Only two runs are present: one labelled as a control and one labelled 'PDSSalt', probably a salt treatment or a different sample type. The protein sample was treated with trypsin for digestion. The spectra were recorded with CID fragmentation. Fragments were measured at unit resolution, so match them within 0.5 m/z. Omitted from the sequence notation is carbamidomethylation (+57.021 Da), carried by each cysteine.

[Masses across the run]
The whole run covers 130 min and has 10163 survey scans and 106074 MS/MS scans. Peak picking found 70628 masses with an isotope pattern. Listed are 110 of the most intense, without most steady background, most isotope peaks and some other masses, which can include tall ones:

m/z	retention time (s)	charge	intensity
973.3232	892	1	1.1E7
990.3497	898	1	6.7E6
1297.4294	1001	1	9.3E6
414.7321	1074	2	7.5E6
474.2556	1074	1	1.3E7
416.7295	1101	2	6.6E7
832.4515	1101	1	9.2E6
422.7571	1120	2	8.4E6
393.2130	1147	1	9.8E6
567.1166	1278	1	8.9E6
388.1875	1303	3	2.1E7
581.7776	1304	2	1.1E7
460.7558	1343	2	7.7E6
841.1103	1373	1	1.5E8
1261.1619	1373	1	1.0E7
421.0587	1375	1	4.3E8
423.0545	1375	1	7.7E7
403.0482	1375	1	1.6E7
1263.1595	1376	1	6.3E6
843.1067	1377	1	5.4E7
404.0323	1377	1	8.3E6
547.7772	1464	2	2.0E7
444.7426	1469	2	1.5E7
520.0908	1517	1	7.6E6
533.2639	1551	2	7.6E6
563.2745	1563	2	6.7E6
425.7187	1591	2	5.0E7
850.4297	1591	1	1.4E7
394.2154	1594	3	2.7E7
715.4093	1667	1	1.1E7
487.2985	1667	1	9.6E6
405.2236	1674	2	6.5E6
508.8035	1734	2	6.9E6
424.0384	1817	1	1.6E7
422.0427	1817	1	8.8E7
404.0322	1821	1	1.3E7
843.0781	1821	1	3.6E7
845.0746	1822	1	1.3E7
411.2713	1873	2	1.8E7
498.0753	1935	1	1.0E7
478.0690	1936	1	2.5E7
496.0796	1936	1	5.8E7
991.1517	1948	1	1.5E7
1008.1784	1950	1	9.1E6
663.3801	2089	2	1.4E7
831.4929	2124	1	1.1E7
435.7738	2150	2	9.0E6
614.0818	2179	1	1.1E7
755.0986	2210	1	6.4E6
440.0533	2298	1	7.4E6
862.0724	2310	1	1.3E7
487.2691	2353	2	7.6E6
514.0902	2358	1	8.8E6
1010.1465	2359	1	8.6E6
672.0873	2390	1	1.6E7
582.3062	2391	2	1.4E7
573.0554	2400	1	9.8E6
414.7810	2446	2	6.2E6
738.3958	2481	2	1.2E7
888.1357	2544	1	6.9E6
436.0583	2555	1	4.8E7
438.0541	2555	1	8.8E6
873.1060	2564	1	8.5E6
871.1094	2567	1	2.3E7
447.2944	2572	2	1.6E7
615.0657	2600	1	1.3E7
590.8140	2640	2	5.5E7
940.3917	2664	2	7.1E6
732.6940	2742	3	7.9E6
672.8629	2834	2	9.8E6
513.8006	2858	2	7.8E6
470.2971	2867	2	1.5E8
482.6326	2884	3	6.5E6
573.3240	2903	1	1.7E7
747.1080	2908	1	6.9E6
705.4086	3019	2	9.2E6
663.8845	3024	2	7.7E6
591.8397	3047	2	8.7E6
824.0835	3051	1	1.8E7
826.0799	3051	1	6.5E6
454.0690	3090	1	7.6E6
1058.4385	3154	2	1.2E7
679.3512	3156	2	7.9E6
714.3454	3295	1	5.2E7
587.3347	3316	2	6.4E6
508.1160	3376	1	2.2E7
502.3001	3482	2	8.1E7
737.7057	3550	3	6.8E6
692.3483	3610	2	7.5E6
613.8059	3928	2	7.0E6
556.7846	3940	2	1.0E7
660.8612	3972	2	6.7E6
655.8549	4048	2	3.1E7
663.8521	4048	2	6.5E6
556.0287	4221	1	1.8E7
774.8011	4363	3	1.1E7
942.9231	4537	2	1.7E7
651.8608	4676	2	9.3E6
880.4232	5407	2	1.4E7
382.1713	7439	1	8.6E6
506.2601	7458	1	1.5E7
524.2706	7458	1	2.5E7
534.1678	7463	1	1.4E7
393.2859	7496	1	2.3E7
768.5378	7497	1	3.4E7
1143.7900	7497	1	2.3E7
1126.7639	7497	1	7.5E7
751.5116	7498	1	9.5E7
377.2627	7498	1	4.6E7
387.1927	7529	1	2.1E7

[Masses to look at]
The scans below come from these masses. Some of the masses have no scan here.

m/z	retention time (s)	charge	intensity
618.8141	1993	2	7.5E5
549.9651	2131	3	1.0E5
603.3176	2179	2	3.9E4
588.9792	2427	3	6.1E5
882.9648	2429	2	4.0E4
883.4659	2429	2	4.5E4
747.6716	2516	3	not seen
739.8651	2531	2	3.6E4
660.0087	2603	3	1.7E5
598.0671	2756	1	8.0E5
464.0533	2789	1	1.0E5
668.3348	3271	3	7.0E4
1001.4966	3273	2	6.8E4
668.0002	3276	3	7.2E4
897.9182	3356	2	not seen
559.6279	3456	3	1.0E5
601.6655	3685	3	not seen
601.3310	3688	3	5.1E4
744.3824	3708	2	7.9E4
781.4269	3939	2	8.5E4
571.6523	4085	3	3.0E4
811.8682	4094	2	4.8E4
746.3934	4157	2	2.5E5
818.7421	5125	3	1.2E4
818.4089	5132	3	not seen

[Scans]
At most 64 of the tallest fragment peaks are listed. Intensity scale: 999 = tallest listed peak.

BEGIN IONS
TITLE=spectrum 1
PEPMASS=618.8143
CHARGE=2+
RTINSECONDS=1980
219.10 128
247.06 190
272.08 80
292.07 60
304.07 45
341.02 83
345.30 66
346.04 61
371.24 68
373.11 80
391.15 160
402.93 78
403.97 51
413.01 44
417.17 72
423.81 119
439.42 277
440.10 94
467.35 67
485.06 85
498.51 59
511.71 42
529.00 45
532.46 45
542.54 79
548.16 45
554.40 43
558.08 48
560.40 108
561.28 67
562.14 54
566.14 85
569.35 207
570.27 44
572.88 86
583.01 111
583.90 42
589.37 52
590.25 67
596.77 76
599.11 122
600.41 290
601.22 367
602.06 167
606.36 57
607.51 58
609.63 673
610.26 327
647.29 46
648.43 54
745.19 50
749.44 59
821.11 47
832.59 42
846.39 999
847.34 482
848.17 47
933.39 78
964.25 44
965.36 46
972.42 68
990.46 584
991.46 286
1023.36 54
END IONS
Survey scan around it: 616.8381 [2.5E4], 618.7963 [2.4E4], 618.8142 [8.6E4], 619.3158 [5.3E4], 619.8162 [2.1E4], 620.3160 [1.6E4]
Candidate peptides:
  VFGSPTSSEVAR (confidence 0.99)
Interpreted peaks:
y(8) 846.39
prec-H2O 2+ 609.63
y(10) 990.46
y(8) iso1 847.34
b(10) 991.46
y(11) 2+ 569.35
b(2) 247.06
b(4) 391.15
a(2) 219.10
y(8) 2+ 423.81
y(11)-H2O 2+ 560.40
b(4)-H2O 373.11
y(9) 933.39
y(10)-H2O 972.42
y(3) 345.30
y(7) 749.44
b(6) 589.37
b(3) 304.07

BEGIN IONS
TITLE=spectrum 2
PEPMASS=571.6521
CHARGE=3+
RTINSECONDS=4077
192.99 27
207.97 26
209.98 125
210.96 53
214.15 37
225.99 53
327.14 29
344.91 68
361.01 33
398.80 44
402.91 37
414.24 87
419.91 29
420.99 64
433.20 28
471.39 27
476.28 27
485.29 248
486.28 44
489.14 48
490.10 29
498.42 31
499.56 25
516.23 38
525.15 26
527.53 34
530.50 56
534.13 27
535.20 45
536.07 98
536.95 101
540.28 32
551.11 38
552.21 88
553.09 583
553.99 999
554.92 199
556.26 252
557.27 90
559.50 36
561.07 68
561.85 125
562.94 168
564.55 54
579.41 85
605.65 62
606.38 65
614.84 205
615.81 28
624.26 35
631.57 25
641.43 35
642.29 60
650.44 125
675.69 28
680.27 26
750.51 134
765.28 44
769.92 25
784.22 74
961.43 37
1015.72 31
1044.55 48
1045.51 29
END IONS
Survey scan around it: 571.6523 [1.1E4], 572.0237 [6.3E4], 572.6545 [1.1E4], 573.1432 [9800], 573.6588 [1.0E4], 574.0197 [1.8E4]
Candidate peptides:
  NVITTITADDLAAPGLK (confidence 0.99)
Interpreted peaks:
y(6) 556.26
y(5) 485.29
b(12) 2+ 614.84
y(15) 2+ 750.51
b(13) 2+ 650.44
y(11) 2+ 536.07
y(6) iso1 557.27
y(4) 414.24
b(11) 2+ 579.41
b(6) 642.29
b(10) 1044.55
y(5) iso1 486.28
b(2) 214.15
b(6)-H2O 624.26
b(3) 327.14
b(10) iso1 1045.51

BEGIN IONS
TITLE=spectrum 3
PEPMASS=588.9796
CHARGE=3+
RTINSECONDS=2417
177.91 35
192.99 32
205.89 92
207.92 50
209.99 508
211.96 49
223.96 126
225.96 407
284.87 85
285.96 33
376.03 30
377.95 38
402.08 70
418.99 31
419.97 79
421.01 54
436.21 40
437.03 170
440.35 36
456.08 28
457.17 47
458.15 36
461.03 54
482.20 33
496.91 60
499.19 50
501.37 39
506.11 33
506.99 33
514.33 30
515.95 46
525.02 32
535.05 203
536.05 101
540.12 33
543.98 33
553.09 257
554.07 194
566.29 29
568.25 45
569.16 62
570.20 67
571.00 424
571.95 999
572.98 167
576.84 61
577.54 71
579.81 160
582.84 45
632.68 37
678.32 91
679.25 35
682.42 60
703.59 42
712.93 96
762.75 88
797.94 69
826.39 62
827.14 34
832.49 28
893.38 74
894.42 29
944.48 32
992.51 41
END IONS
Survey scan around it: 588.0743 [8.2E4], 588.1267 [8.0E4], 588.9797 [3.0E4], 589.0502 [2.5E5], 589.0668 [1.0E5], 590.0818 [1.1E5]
Candidate peptides:
  LGAVPHGLSTDSEVVQR (confidence 0.90)
Interpreted peaks:
b(3)-H2O 223.96
y(13) 2+ 712.93
y(14) 2+ 762.75
y(15) 2+ 797.94
y(16) 2+ 826.39
b(14) 2+ 682.42
b(12) 2+ 568.25
y(4) 501.37

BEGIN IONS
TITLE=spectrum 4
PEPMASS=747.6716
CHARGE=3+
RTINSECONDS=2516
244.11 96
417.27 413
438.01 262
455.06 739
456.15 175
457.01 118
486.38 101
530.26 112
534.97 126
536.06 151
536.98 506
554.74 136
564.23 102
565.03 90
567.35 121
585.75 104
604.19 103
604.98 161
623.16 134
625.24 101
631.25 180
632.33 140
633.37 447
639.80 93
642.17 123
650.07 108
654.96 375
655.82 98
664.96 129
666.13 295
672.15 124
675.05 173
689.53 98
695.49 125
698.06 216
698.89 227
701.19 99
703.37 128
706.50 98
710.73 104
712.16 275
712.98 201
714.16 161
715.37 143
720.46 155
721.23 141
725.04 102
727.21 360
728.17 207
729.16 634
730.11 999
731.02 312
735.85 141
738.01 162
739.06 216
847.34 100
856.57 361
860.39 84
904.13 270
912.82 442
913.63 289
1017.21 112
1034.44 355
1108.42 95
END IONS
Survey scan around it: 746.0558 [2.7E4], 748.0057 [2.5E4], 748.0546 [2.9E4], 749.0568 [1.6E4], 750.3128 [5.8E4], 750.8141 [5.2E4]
Candidate peptides:
  VRECDDVYAVGDCATINQR (confidence 0.90)
Interpreted peaks:
b(16) 2+ 912.82
y(3) 417.27
b(15) 2+ 856.57
y(9) 1034.44
y(5) 631.25
b(9) 2+ 554.74
b(5)-H2O 642.17
y(10) 2+ 567.35
y(4) 530.26
b(10) 2+ 604.19
b(9) 1108.42

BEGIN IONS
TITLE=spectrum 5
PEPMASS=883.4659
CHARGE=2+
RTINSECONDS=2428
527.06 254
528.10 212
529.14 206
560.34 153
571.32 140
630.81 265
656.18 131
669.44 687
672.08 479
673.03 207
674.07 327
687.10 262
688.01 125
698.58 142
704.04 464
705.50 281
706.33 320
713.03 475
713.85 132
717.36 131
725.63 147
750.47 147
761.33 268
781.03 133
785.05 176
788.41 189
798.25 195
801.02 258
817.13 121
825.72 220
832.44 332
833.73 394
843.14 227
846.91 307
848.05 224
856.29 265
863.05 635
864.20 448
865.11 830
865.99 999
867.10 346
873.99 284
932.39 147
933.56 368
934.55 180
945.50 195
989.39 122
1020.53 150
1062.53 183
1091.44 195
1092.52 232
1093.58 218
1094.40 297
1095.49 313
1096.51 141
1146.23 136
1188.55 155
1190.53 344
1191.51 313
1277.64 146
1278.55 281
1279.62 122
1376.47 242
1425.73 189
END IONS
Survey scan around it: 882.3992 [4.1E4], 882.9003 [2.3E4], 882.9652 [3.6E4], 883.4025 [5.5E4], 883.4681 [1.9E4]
Candidate peptides:
  LGAVPHGLSTDSEVVQR with an M+1 precursor (confidence 0.99)
Interpreted peaks:
y(13) 2+ 713.03
y(8) or b(10) 933.56
y(11) 1190.53
y(7) or b(9) 832.44
y(11) iso1 1191.51
prec-H2O 2+ 873.99
y(9) 1020.53
y(6) 717.36

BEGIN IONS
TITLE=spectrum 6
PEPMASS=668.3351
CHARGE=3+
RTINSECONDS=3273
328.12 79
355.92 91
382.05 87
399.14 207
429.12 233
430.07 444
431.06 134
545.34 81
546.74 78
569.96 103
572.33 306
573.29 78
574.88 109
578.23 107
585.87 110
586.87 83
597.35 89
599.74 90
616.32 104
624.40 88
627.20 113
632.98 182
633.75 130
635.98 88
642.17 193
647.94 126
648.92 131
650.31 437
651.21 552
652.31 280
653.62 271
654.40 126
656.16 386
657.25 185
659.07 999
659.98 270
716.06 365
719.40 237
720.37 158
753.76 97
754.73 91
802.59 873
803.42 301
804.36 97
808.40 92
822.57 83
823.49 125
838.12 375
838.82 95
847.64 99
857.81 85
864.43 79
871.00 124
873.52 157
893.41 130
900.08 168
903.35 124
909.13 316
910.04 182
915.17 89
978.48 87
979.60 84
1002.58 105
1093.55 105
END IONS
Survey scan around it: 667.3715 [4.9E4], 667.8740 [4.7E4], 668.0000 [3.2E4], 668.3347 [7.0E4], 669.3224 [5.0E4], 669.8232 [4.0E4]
Candidate peptides:
  GQAAAPSIEDQSQFPTLGGK with an M+1 precursor (confidence 0.90)
Interpreted peaks:
y(15) 2+ 802.59
y(16) 2+ 838.12
b(14) 2+ 716.06
y(18) 2+ 909.13
y(6) 572.33
y(7) 719.40
b(5) 399.14
b(18) 2+ or y(18)-H2O 2+ 900.08
y(17) 2+ 873.52
b(12) 2+ 578.23
y(8) 847.64
y(14) 2+ 753.76
b(9)-NH3 808.40
b(4) 328.12
y(17)-H2O 2+ 864.43
y(6) iso1 573.29

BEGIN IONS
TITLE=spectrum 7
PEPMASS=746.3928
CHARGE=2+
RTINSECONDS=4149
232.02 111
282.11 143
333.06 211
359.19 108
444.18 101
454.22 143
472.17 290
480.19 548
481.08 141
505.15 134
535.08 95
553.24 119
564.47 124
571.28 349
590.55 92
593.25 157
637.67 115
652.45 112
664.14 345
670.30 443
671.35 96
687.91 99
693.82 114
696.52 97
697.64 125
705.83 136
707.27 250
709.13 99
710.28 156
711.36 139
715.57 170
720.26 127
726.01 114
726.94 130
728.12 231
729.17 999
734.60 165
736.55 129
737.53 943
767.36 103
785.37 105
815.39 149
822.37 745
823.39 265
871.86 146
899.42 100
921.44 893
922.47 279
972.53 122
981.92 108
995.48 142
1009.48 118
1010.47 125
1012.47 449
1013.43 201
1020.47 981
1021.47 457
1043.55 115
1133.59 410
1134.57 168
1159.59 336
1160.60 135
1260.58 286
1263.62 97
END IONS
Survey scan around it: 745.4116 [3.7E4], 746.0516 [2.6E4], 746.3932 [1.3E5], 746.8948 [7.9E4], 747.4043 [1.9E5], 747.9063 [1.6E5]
Candidate peptides:
  GDSVIVVDNLFTGR (confidence 0.99)
Interpreted peaks:
y(9) 1020.47
prec-H2O 2+ 737.53
y(8) 921.44
y(7) 822.37
y(4) 480.19
y(9) iso1 1021.47
b(10) 1012.47
b(7) 670.30
y(10) 1133.59
b(6) 571.28
b(11) 1159.59
b(5) 472.17
b(12) 1260.58
y(8) iso1 922.47
y(7) iso1 823.39
y(6) 707.27
y(3) 333.06
b(10) iso1 1013.43
y(10) iso1 1134.57
y(5) 593.25
b(5)-H2O 454.22
b(10)-NH3 995.48
y(4) iso1 481.08
b(11) iso1 1160.60
b(6)-H2O 553.24
a(3) or y(2) 232.02
b(4) 359.19
b(8) 785.37
b(8)-H2O 767.36
a(5) 444.18
b(9) 899.42
b(7) iso1 671.35

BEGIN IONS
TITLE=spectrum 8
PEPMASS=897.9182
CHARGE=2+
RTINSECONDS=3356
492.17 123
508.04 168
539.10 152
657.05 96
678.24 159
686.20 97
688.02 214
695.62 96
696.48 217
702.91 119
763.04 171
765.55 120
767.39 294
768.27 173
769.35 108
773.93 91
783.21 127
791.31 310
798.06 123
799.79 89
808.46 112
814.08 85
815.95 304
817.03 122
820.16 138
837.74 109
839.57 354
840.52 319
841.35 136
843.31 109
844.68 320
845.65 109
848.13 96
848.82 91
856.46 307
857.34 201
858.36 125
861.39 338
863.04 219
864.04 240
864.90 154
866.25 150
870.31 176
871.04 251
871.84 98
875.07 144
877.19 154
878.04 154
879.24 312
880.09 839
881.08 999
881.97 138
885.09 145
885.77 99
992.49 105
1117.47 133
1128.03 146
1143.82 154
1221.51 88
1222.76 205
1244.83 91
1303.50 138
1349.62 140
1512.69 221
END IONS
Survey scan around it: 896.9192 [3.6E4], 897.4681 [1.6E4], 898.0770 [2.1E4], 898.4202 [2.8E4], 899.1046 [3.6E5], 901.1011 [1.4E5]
Candidate peptides:
  NPAYQDESVLWTESR (confidence 0.80)
Interpreted peaks:
y(6) 791.31
y(12) 1512.69
y(5) 678.24
y(11) 1349.62
b(11) 1303.50
b(10) 1117.47
y(4) 492.17
y(10) 1221.51

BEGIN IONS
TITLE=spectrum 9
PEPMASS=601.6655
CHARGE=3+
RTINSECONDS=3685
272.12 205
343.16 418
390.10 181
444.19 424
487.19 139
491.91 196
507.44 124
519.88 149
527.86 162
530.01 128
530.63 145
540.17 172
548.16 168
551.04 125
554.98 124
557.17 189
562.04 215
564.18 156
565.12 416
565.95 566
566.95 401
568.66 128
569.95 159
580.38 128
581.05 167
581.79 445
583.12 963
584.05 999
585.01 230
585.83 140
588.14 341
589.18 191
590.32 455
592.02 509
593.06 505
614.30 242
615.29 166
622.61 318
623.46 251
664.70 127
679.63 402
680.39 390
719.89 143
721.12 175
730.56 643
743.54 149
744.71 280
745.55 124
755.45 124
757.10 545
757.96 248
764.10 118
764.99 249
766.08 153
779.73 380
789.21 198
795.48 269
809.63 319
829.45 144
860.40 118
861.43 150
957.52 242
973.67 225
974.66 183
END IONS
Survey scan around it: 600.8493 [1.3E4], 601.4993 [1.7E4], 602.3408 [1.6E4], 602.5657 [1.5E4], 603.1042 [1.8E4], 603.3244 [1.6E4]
Candidate peptides:
  LLAAQEYAISQGLTAPR with an M+1 precursor (confidence 0.99)
Interpreted peaks:
b(14) 2+ 730.56
b(15)-H2O 2+ 757.10
y(4) 444.19
y(3) 343.16
b(13) 2+ 679.63
y(6) 614.30
b(9) 973.67
y(2) 272.12
y(5) 557.17
y(8) 829.45
b(9) 2+ 487.19
y(10) 2+ 507.44
b(8) 860.40

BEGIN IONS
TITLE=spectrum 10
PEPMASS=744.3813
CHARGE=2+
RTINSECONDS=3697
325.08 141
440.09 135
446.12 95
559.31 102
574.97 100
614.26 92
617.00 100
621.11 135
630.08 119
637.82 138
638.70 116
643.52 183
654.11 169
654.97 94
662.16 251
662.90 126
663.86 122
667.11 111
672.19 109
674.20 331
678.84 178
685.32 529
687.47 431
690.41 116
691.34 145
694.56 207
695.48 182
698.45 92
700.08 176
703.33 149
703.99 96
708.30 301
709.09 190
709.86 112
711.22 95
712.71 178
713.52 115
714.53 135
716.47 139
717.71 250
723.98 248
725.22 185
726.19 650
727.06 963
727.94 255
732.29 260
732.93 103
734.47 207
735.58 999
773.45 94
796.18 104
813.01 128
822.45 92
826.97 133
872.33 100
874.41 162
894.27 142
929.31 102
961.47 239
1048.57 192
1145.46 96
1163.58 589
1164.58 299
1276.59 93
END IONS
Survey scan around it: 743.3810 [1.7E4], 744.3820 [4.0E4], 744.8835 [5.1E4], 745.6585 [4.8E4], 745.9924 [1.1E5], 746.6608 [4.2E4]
Candidate peptides:
  NPIDSSTVDLLEGK (confidence 0.99)
Interpreted peaks:
prec-H2O 2+ 735.58
y(11) 1163.58
y(13) 2+ 687.47
y(6) 674.20
y(11) iso1 1164.58
y(9) 961.47
y(10) 1048.57
y(8) 874.41
b(3) 325.08
b(4) 440.09
y(5) 559.31
b(9) 929.31
y(4) 446.12
y(7) 773.45
y(12) 1276.59
b(6) 614.26

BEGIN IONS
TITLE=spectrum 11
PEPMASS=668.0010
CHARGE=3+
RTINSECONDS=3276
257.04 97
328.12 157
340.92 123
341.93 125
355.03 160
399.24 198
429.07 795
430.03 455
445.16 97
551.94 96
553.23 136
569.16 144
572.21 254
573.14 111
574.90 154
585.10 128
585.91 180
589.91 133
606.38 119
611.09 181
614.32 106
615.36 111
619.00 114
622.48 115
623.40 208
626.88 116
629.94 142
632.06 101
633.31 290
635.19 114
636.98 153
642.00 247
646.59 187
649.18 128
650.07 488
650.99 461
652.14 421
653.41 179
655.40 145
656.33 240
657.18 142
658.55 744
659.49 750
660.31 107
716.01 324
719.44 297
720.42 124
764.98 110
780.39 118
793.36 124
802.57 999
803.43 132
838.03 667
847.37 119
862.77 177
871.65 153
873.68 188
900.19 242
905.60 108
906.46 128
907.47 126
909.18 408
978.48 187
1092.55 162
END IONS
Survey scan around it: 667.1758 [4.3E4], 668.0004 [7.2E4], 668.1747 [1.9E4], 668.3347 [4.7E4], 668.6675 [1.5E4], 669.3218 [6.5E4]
Candidate peptides:
  GQAAAPSIEDQSQFPTLGGK (confidence 0.90)
Interpreted peaks:
y(15) 2+ 802.57
y(16) 2+ 838.03
y(18) 2+ 909.18
b(14) 2+ 716.01
y(7) 719.44
y(6) 572.21
b(18) 2+ or y(18)-H2O 2+ 900.19
b(5) 399.24
y(17) 2+ 873.68
b(4) 328.12
b(17) 2+ 871.65
y(7) iso1 720.42
y(8) 847.37
y(6) iso1 573.14
b(3) 257.04

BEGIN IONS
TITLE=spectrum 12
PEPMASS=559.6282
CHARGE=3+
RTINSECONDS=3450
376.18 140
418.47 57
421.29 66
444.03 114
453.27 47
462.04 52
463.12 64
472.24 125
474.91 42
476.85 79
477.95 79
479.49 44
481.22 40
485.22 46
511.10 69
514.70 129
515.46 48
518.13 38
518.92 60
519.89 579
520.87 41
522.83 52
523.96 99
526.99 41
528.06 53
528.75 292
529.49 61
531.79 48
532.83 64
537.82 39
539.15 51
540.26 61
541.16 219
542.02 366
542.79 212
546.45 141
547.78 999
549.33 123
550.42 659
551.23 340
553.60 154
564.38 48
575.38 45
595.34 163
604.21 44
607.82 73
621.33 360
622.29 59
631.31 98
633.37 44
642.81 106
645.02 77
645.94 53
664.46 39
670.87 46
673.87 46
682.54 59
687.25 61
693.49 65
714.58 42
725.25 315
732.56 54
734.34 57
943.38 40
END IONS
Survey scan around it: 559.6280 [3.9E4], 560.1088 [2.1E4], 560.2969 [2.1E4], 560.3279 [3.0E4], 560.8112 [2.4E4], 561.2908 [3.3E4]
Candidate peptides:
  QELVDSLGTIASSGTAK (confidence 0.99)
Interpreted peaks:
y(6) 550.42
b(10)-H2O 2+ 519.89
y(7) 621.33
b(10) 2+ 528.75
y(13)-H2O 2+ 595.34
prec-H2O 3+ 553.60
y(4) 376.18
b(9) 2+ 472.24
y(7) iso1 622.29
y(8) 734.34
b(9) 943.38

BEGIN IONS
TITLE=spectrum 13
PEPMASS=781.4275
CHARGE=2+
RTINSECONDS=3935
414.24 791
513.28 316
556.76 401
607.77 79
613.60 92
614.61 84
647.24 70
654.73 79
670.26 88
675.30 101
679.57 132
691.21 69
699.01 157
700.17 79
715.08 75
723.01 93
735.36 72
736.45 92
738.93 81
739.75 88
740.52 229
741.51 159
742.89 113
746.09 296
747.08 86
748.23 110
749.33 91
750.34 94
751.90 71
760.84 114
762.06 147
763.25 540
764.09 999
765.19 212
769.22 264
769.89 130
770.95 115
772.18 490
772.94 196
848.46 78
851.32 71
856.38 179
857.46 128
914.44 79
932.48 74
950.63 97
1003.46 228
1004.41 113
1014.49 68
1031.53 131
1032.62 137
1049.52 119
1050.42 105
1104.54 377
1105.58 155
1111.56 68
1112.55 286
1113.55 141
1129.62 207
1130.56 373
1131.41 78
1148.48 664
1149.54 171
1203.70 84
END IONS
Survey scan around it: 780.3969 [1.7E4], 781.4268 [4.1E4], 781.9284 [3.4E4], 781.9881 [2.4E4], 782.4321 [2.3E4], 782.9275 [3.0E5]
Candidate peptides:
  VSTAVTFDEVVPGLK (confidence 0.99)
Interpreted peaks:
y(4) 414.24
b(11) 1148.48
prec-H2O 2+ 772.18
y(10) 1104.54
b(11)-H2O 1130.56
y(5) 513.28
y(9) 1003.46
y(8) 856.38
b(11) iso1 1149.54
y(10) iso1 1105.58
b(10)-H2O 1031.53
b(10) 1049.52
y(9) iso1 1004.41
y(11) 1203.70
b(11)-H2O iso1 1131.41
b(9)-H2O 932.48

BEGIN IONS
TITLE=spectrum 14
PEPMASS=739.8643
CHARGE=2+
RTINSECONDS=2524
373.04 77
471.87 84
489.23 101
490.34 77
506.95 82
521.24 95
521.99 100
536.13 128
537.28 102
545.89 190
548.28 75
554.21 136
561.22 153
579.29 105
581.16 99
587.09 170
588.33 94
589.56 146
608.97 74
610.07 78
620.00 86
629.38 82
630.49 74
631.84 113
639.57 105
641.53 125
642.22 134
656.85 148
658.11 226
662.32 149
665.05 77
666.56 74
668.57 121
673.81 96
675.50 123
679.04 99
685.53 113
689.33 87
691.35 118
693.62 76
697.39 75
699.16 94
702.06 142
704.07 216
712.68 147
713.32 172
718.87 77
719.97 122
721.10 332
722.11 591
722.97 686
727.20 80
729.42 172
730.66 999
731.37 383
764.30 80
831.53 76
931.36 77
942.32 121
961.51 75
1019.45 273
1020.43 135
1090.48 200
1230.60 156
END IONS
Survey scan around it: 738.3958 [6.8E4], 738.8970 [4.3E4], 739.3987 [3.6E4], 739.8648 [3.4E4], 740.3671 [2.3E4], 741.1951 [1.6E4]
Candidate peptides:
  QFIAGGQDTSELGR (confidence 0.90)
Interpreted peaks:
prec-H2O 2+ 730.66
y(10) 1019.45
y(11) 1090.48
y(11) 2+ 545.89
b(12)-NH3 1230.60
y(5) 561.22
y(6) 662.32
y(10) iso1 1020.43
a(5) 489.23

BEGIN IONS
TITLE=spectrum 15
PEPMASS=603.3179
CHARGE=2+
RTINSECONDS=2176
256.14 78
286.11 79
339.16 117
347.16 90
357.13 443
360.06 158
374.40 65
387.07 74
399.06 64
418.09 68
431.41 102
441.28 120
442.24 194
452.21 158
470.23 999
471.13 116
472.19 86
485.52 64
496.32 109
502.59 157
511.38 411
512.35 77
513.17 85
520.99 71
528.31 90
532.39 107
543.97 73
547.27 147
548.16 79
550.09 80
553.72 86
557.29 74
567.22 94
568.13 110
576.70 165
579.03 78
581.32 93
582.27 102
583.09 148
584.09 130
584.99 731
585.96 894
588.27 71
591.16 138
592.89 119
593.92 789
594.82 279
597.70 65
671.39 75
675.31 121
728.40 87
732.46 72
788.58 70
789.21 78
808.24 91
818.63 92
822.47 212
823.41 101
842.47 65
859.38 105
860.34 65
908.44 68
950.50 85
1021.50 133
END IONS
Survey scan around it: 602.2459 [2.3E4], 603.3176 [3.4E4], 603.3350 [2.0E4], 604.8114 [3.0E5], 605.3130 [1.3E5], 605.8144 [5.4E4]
Candidate peptides:
  ALAQFQEATAR (confidence 0.99)
Interpreted peaks:
prec-H2O 2+ 593.92
y(9) 2+ 511.38
y(7) 822.47
y(5) 547.27
y(9) 1021.50
y(6) 675.31
y(10) 2+ 568.13
b(8) 859.38
y(7) iso1 823.41
y(3) 347.16
b(5)-H2O 513.17
y(8) 950.50
b(3) 256.14
b(7) 788.58
y(4) 418.09
b(8)-NH3 842.47
b(8) iso1 860.34

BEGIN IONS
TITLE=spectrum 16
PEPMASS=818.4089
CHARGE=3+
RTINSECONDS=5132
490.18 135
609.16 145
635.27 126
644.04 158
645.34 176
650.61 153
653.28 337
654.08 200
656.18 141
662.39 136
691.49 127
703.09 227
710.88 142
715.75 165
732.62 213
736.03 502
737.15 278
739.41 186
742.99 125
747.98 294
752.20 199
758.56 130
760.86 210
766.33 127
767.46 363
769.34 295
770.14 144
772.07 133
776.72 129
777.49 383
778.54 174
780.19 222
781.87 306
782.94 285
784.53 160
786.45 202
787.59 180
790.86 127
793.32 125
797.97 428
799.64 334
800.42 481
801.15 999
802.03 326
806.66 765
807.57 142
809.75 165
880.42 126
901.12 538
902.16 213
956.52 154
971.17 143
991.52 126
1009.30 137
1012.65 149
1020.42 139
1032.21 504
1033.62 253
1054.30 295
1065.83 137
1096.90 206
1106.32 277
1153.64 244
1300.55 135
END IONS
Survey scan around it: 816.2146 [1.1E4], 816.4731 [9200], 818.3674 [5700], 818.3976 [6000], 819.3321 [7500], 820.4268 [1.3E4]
Candidate peptides:
  NEGLVLLADEVYQENIYVEDK (confidence 0.98)
Interpreted peaks:
b(16) 2+ 901.12
b(18) 2+ 1032.21
y(5) 653.28
b(11) 1153.64
b(7) 739.41
y(16) 2+ 971.17
y(17) 2+ 1020.42
y(8) 1009.30
y(4) 490.18
y(10) 1300.55
y(6) 766.33
y(5)-H2O 635.27
y(7) 880.42

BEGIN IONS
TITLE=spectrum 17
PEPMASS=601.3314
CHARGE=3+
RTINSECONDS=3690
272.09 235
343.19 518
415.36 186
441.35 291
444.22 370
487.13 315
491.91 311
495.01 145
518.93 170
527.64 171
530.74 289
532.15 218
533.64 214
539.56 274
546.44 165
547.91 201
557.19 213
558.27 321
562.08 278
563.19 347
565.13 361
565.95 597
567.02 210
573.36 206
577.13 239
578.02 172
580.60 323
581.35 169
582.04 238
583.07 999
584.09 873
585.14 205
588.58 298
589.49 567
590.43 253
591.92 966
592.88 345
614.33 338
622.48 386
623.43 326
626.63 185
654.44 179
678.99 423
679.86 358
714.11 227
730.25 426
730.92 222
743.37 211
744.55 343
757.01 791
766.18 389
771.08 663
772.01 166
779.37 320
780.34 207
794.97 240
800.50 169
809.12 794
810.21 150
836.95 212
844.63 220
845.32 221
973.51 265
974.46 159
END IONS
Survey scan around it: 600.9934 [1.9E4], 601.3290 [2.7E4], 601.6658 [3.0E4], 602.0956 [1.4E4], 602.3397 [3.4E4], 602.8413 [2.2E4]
Candidate peptides:
  LLAAQEYAISQGLTAPR (confidence 0.99)
Interpreted peaks:
b(15)-H2O 2+ 757.01
y(3) 343.19
b(14) 2+ 730.25
b(15) 2+ 766.18
y(4) 444.22
y(6) 614.33
b(9) 2+ 487.13
b(10) 2+ 530.74
b(9) 973.51
y(2) 272.09
y(16) 2+ 845.32
y(5) 557.19
y(8) 2+ 415.36
b(9) iso1 974.46

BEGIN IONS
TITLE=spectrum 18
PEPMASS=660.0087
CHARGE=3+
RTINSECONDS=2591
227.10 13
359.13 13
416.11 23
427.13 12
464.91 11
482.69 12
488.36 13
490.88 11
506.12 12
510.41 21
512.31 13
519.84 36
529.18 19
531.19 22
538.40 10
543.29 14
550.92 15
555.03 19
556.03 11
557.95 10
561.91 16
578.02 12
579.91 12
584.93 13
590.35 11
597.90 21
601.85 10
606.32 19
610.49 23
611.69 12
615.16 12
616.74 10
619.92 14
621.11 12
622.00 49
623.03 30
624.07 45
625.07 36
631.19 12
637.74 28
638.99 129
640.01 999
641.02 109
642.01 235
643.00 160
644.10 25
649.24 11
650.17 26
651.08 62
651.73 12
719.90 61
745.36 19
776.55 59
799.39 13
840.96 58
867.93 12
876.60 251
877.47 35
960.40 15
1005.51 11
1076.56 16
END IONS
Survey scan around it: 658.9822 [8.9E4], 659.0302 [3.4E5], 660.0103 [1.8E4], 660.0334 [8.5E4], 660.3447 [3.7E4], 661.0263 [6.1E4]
Candidate peptides:
  LLAEIEDRPAAAEEPEPK (confidence 0.99)
Interpreted peaks:
y(16) 2+ 876.60
y(13) 2+ 719.90
y(14) 2+ 776.55
y(15) 2+ 840.96
y(11) 2+ 597.90
b(9)-H2O 2+ 510.41

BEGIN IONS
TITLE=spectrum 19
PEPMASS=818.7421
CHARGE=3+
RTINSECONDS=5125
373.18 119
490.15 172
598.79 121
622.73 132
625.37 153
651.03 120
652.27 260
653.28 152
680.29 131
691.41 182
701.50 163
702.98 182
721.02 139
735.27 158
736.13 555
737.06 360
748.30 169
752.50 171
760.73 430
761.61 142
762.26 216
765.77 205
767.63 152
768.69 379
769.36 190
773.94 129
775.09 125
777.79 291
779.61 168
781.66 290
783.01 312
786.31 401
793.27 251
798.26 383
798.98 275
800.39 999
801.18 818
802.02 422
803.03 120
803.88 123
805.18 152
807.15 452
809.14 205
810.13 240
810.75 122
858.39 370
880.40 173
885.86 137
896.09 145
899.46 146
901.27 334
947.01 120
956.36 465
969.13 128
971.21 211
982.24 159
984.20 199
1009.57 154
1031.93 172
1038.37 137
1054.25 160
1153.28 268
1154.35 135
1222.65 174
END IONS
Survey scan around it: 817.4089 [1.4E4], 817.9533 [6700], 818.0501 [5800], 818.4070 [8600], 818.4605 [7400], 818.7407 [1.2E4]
Candidate peptides:
  NEGLVLLADEVYQENIYVEDK with an M+1 precursor (confidence 0.80)
Interpreted peaks:
y(14) 2+ 858.39
b(16) 2+ 901.27
y(16) 2+ 971.21
y(7) 880.40
y(4) 490.15
b(18) 2+ 1031.93
y(6)-H2O 748.30
y(8) 1009.57
y(10) 2+ 651.03
y(3)-H2O 373.18

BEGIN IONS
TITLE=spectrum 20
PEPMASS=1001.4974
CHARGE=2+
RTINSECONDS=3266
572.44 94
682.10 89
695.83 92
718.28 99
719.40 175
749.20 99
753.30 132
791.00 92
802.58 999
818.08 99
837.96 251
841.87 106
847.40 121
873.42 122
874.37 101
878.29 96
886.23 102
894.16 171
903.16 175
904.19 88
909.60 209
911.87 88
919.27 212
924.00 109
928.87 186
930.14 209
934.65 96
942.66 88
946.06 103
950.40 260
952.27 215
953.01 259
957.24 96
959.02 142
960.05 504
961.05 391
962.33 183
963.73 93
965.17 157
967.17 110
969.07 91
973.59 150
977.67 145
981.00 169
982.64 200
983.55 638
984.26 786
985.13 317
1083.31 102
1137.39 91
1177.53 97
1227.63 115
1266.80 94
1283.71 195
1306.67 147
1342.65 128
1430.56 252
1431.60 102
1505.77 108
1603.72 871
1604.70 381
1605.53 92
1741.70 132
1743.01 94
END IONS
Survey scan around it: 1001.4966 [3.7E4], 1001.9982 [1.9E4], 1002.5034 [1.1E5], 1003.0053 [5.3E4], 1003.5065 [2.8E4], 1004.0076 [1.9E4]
The same neutral mass as scan 11, at another charge and at about the same time. The peaks in common include scan 11's y(6), y(7), y(8), y(15) 2+, y(16) 2+ and y(17) 2+.
Candidate peptides:
  GQAAAPSIEDQSQFPTLGGK (confidence 0.99)
Interpreted peaks:
y(15) 2+ 802.58
y(15) 1603.72
y(15) iso1 1604.70
b(14) 1430.56
y(16) 2+ 837.96
b(13) 1283.71
y(7) 719.40
y(12) 1306.67
b(17) 1741.70
y(17) 2+ 873.42
y(8) 847.40
b(14) iso1 1431.60
y(11) 1177.53
y(9) 934.65
y(6) 572.44
b(12)-H2O 1137.39

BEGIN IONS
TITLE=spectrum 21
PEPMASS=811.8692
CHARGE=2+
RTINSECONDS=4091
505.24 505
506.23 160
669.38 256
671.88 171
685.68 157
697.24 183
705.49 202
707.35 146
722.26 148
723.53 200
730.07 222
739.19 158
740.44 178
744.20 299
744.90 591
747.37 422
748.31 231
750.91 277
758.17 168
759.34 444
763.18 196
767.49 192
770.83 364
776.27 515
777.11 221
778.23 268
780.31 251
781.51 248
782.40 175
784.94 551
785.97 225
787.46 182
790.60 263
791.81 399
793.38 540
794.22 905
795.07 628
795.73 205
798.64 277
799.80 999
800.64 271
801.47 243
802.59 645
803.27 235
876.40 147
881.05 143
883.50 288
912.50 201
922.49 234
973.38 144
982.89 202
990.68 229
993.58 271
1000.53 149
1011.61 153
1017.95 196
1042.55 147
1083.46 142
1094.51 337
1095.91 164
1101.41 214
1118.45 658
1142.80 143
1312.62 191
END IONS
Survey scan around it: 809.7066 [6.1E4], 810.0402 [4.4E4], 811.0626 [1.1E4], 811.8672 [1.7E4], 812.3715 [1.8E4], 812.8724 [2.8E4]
Candidate peptides: unidentified

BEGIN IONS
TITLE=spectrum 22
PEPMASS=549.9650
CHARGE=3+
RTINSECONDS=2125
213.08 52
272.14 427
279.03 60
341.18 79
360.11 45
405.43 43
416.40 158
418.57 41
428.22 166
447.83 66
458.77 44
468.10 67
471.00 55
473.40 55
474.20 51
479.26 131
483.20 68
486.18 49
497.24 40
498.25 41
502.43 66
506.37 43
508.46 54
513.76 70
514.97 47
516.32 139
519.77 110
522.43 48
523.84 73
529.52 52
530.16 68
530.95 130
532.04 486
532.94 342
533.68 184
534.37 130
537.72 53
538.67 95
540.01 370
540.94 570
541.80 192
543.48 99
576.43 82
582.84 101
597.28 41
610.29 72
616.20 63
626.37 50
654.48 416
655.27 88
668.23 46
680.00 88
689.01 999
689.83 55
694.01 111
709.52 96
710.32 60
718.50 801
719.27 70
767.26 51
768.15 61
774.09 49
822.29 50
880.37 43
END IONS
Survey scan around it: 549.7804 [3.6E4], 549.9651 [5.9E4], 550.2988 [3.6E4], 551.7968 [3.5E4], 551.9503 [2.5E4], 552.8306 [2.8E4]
Candidate peptides:
  IVQGVLVEAHQSDPR (confidence 0.99)
Interpreted peaks:
b(13) 2+ 689.01
y(13) 2+ 718.50
y(2) 272.14
y(12) 2+ 654.48
b(5)-H2O or y(13) 3+ 479.26
y(9) 2+ 519.77
b(7) 709.52
b(13)-H2O 2+ 680.00
y(10) 2+ 576.43
b(3) 341.18
b(10) 2+ 523.84
b(6) 610.29
y(14) 2+ 768.15
b(2) 213.08
b(5) 497.24

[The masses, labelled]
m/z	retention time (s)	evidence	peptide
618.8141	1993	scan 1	VFGSPTSSEVAR
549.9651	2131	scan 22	IVQGVLVEAHQSDPR
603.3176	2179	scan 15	ALAQFQEATAR
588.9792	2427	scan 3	LGAVPHGLSTDSEVVQR
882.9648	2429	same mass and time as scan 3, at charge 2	LGAVPHGLSTDSEVVQR
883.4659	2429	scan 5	LGAVPHGLSTDSEVVQR with an M+1 precursor
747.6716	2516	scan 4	VRECDDVYAVGDCATINQR
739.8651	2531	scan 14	QFIAGGQDTSELGR
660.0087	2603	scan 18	LLAEIEDRPAAAEEPEPK
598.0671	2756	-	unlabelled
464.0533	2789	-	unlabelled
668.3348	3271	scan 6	GQAAAPSIEDQSQFPTLGGK with an M+1 precursor
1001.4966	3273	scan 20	GQAAAPSIEDQSQFPTLGGK
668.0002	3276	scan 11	GQAAAPSIEDQSQFPTLGGK
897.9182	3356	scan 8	NPAYQDESVLWTESR (uncertain)
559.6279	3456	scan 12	QELVDSLGTIASSGTAK
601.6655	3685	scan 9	LLAAQEYAISQGLTAPR with an M+1 precursor
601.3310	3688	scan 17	LLAAQEYAISQGLTAPR
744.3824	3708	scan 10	NPIDSSTVDLLEGK
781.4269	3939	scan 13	VSTAVTFDEVVPGLK
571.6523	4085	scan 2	NVITTITADDLAAPGLK
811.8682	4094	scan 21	unlabelled
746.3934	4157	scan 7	GDSVIVVDNLFTGR
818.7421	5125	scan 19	NEGLVLLADEVYQENIYVEDK with an M+1 precursor (uncertain)
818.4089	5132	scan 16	NEGLVLLADEVYQENIYVEDK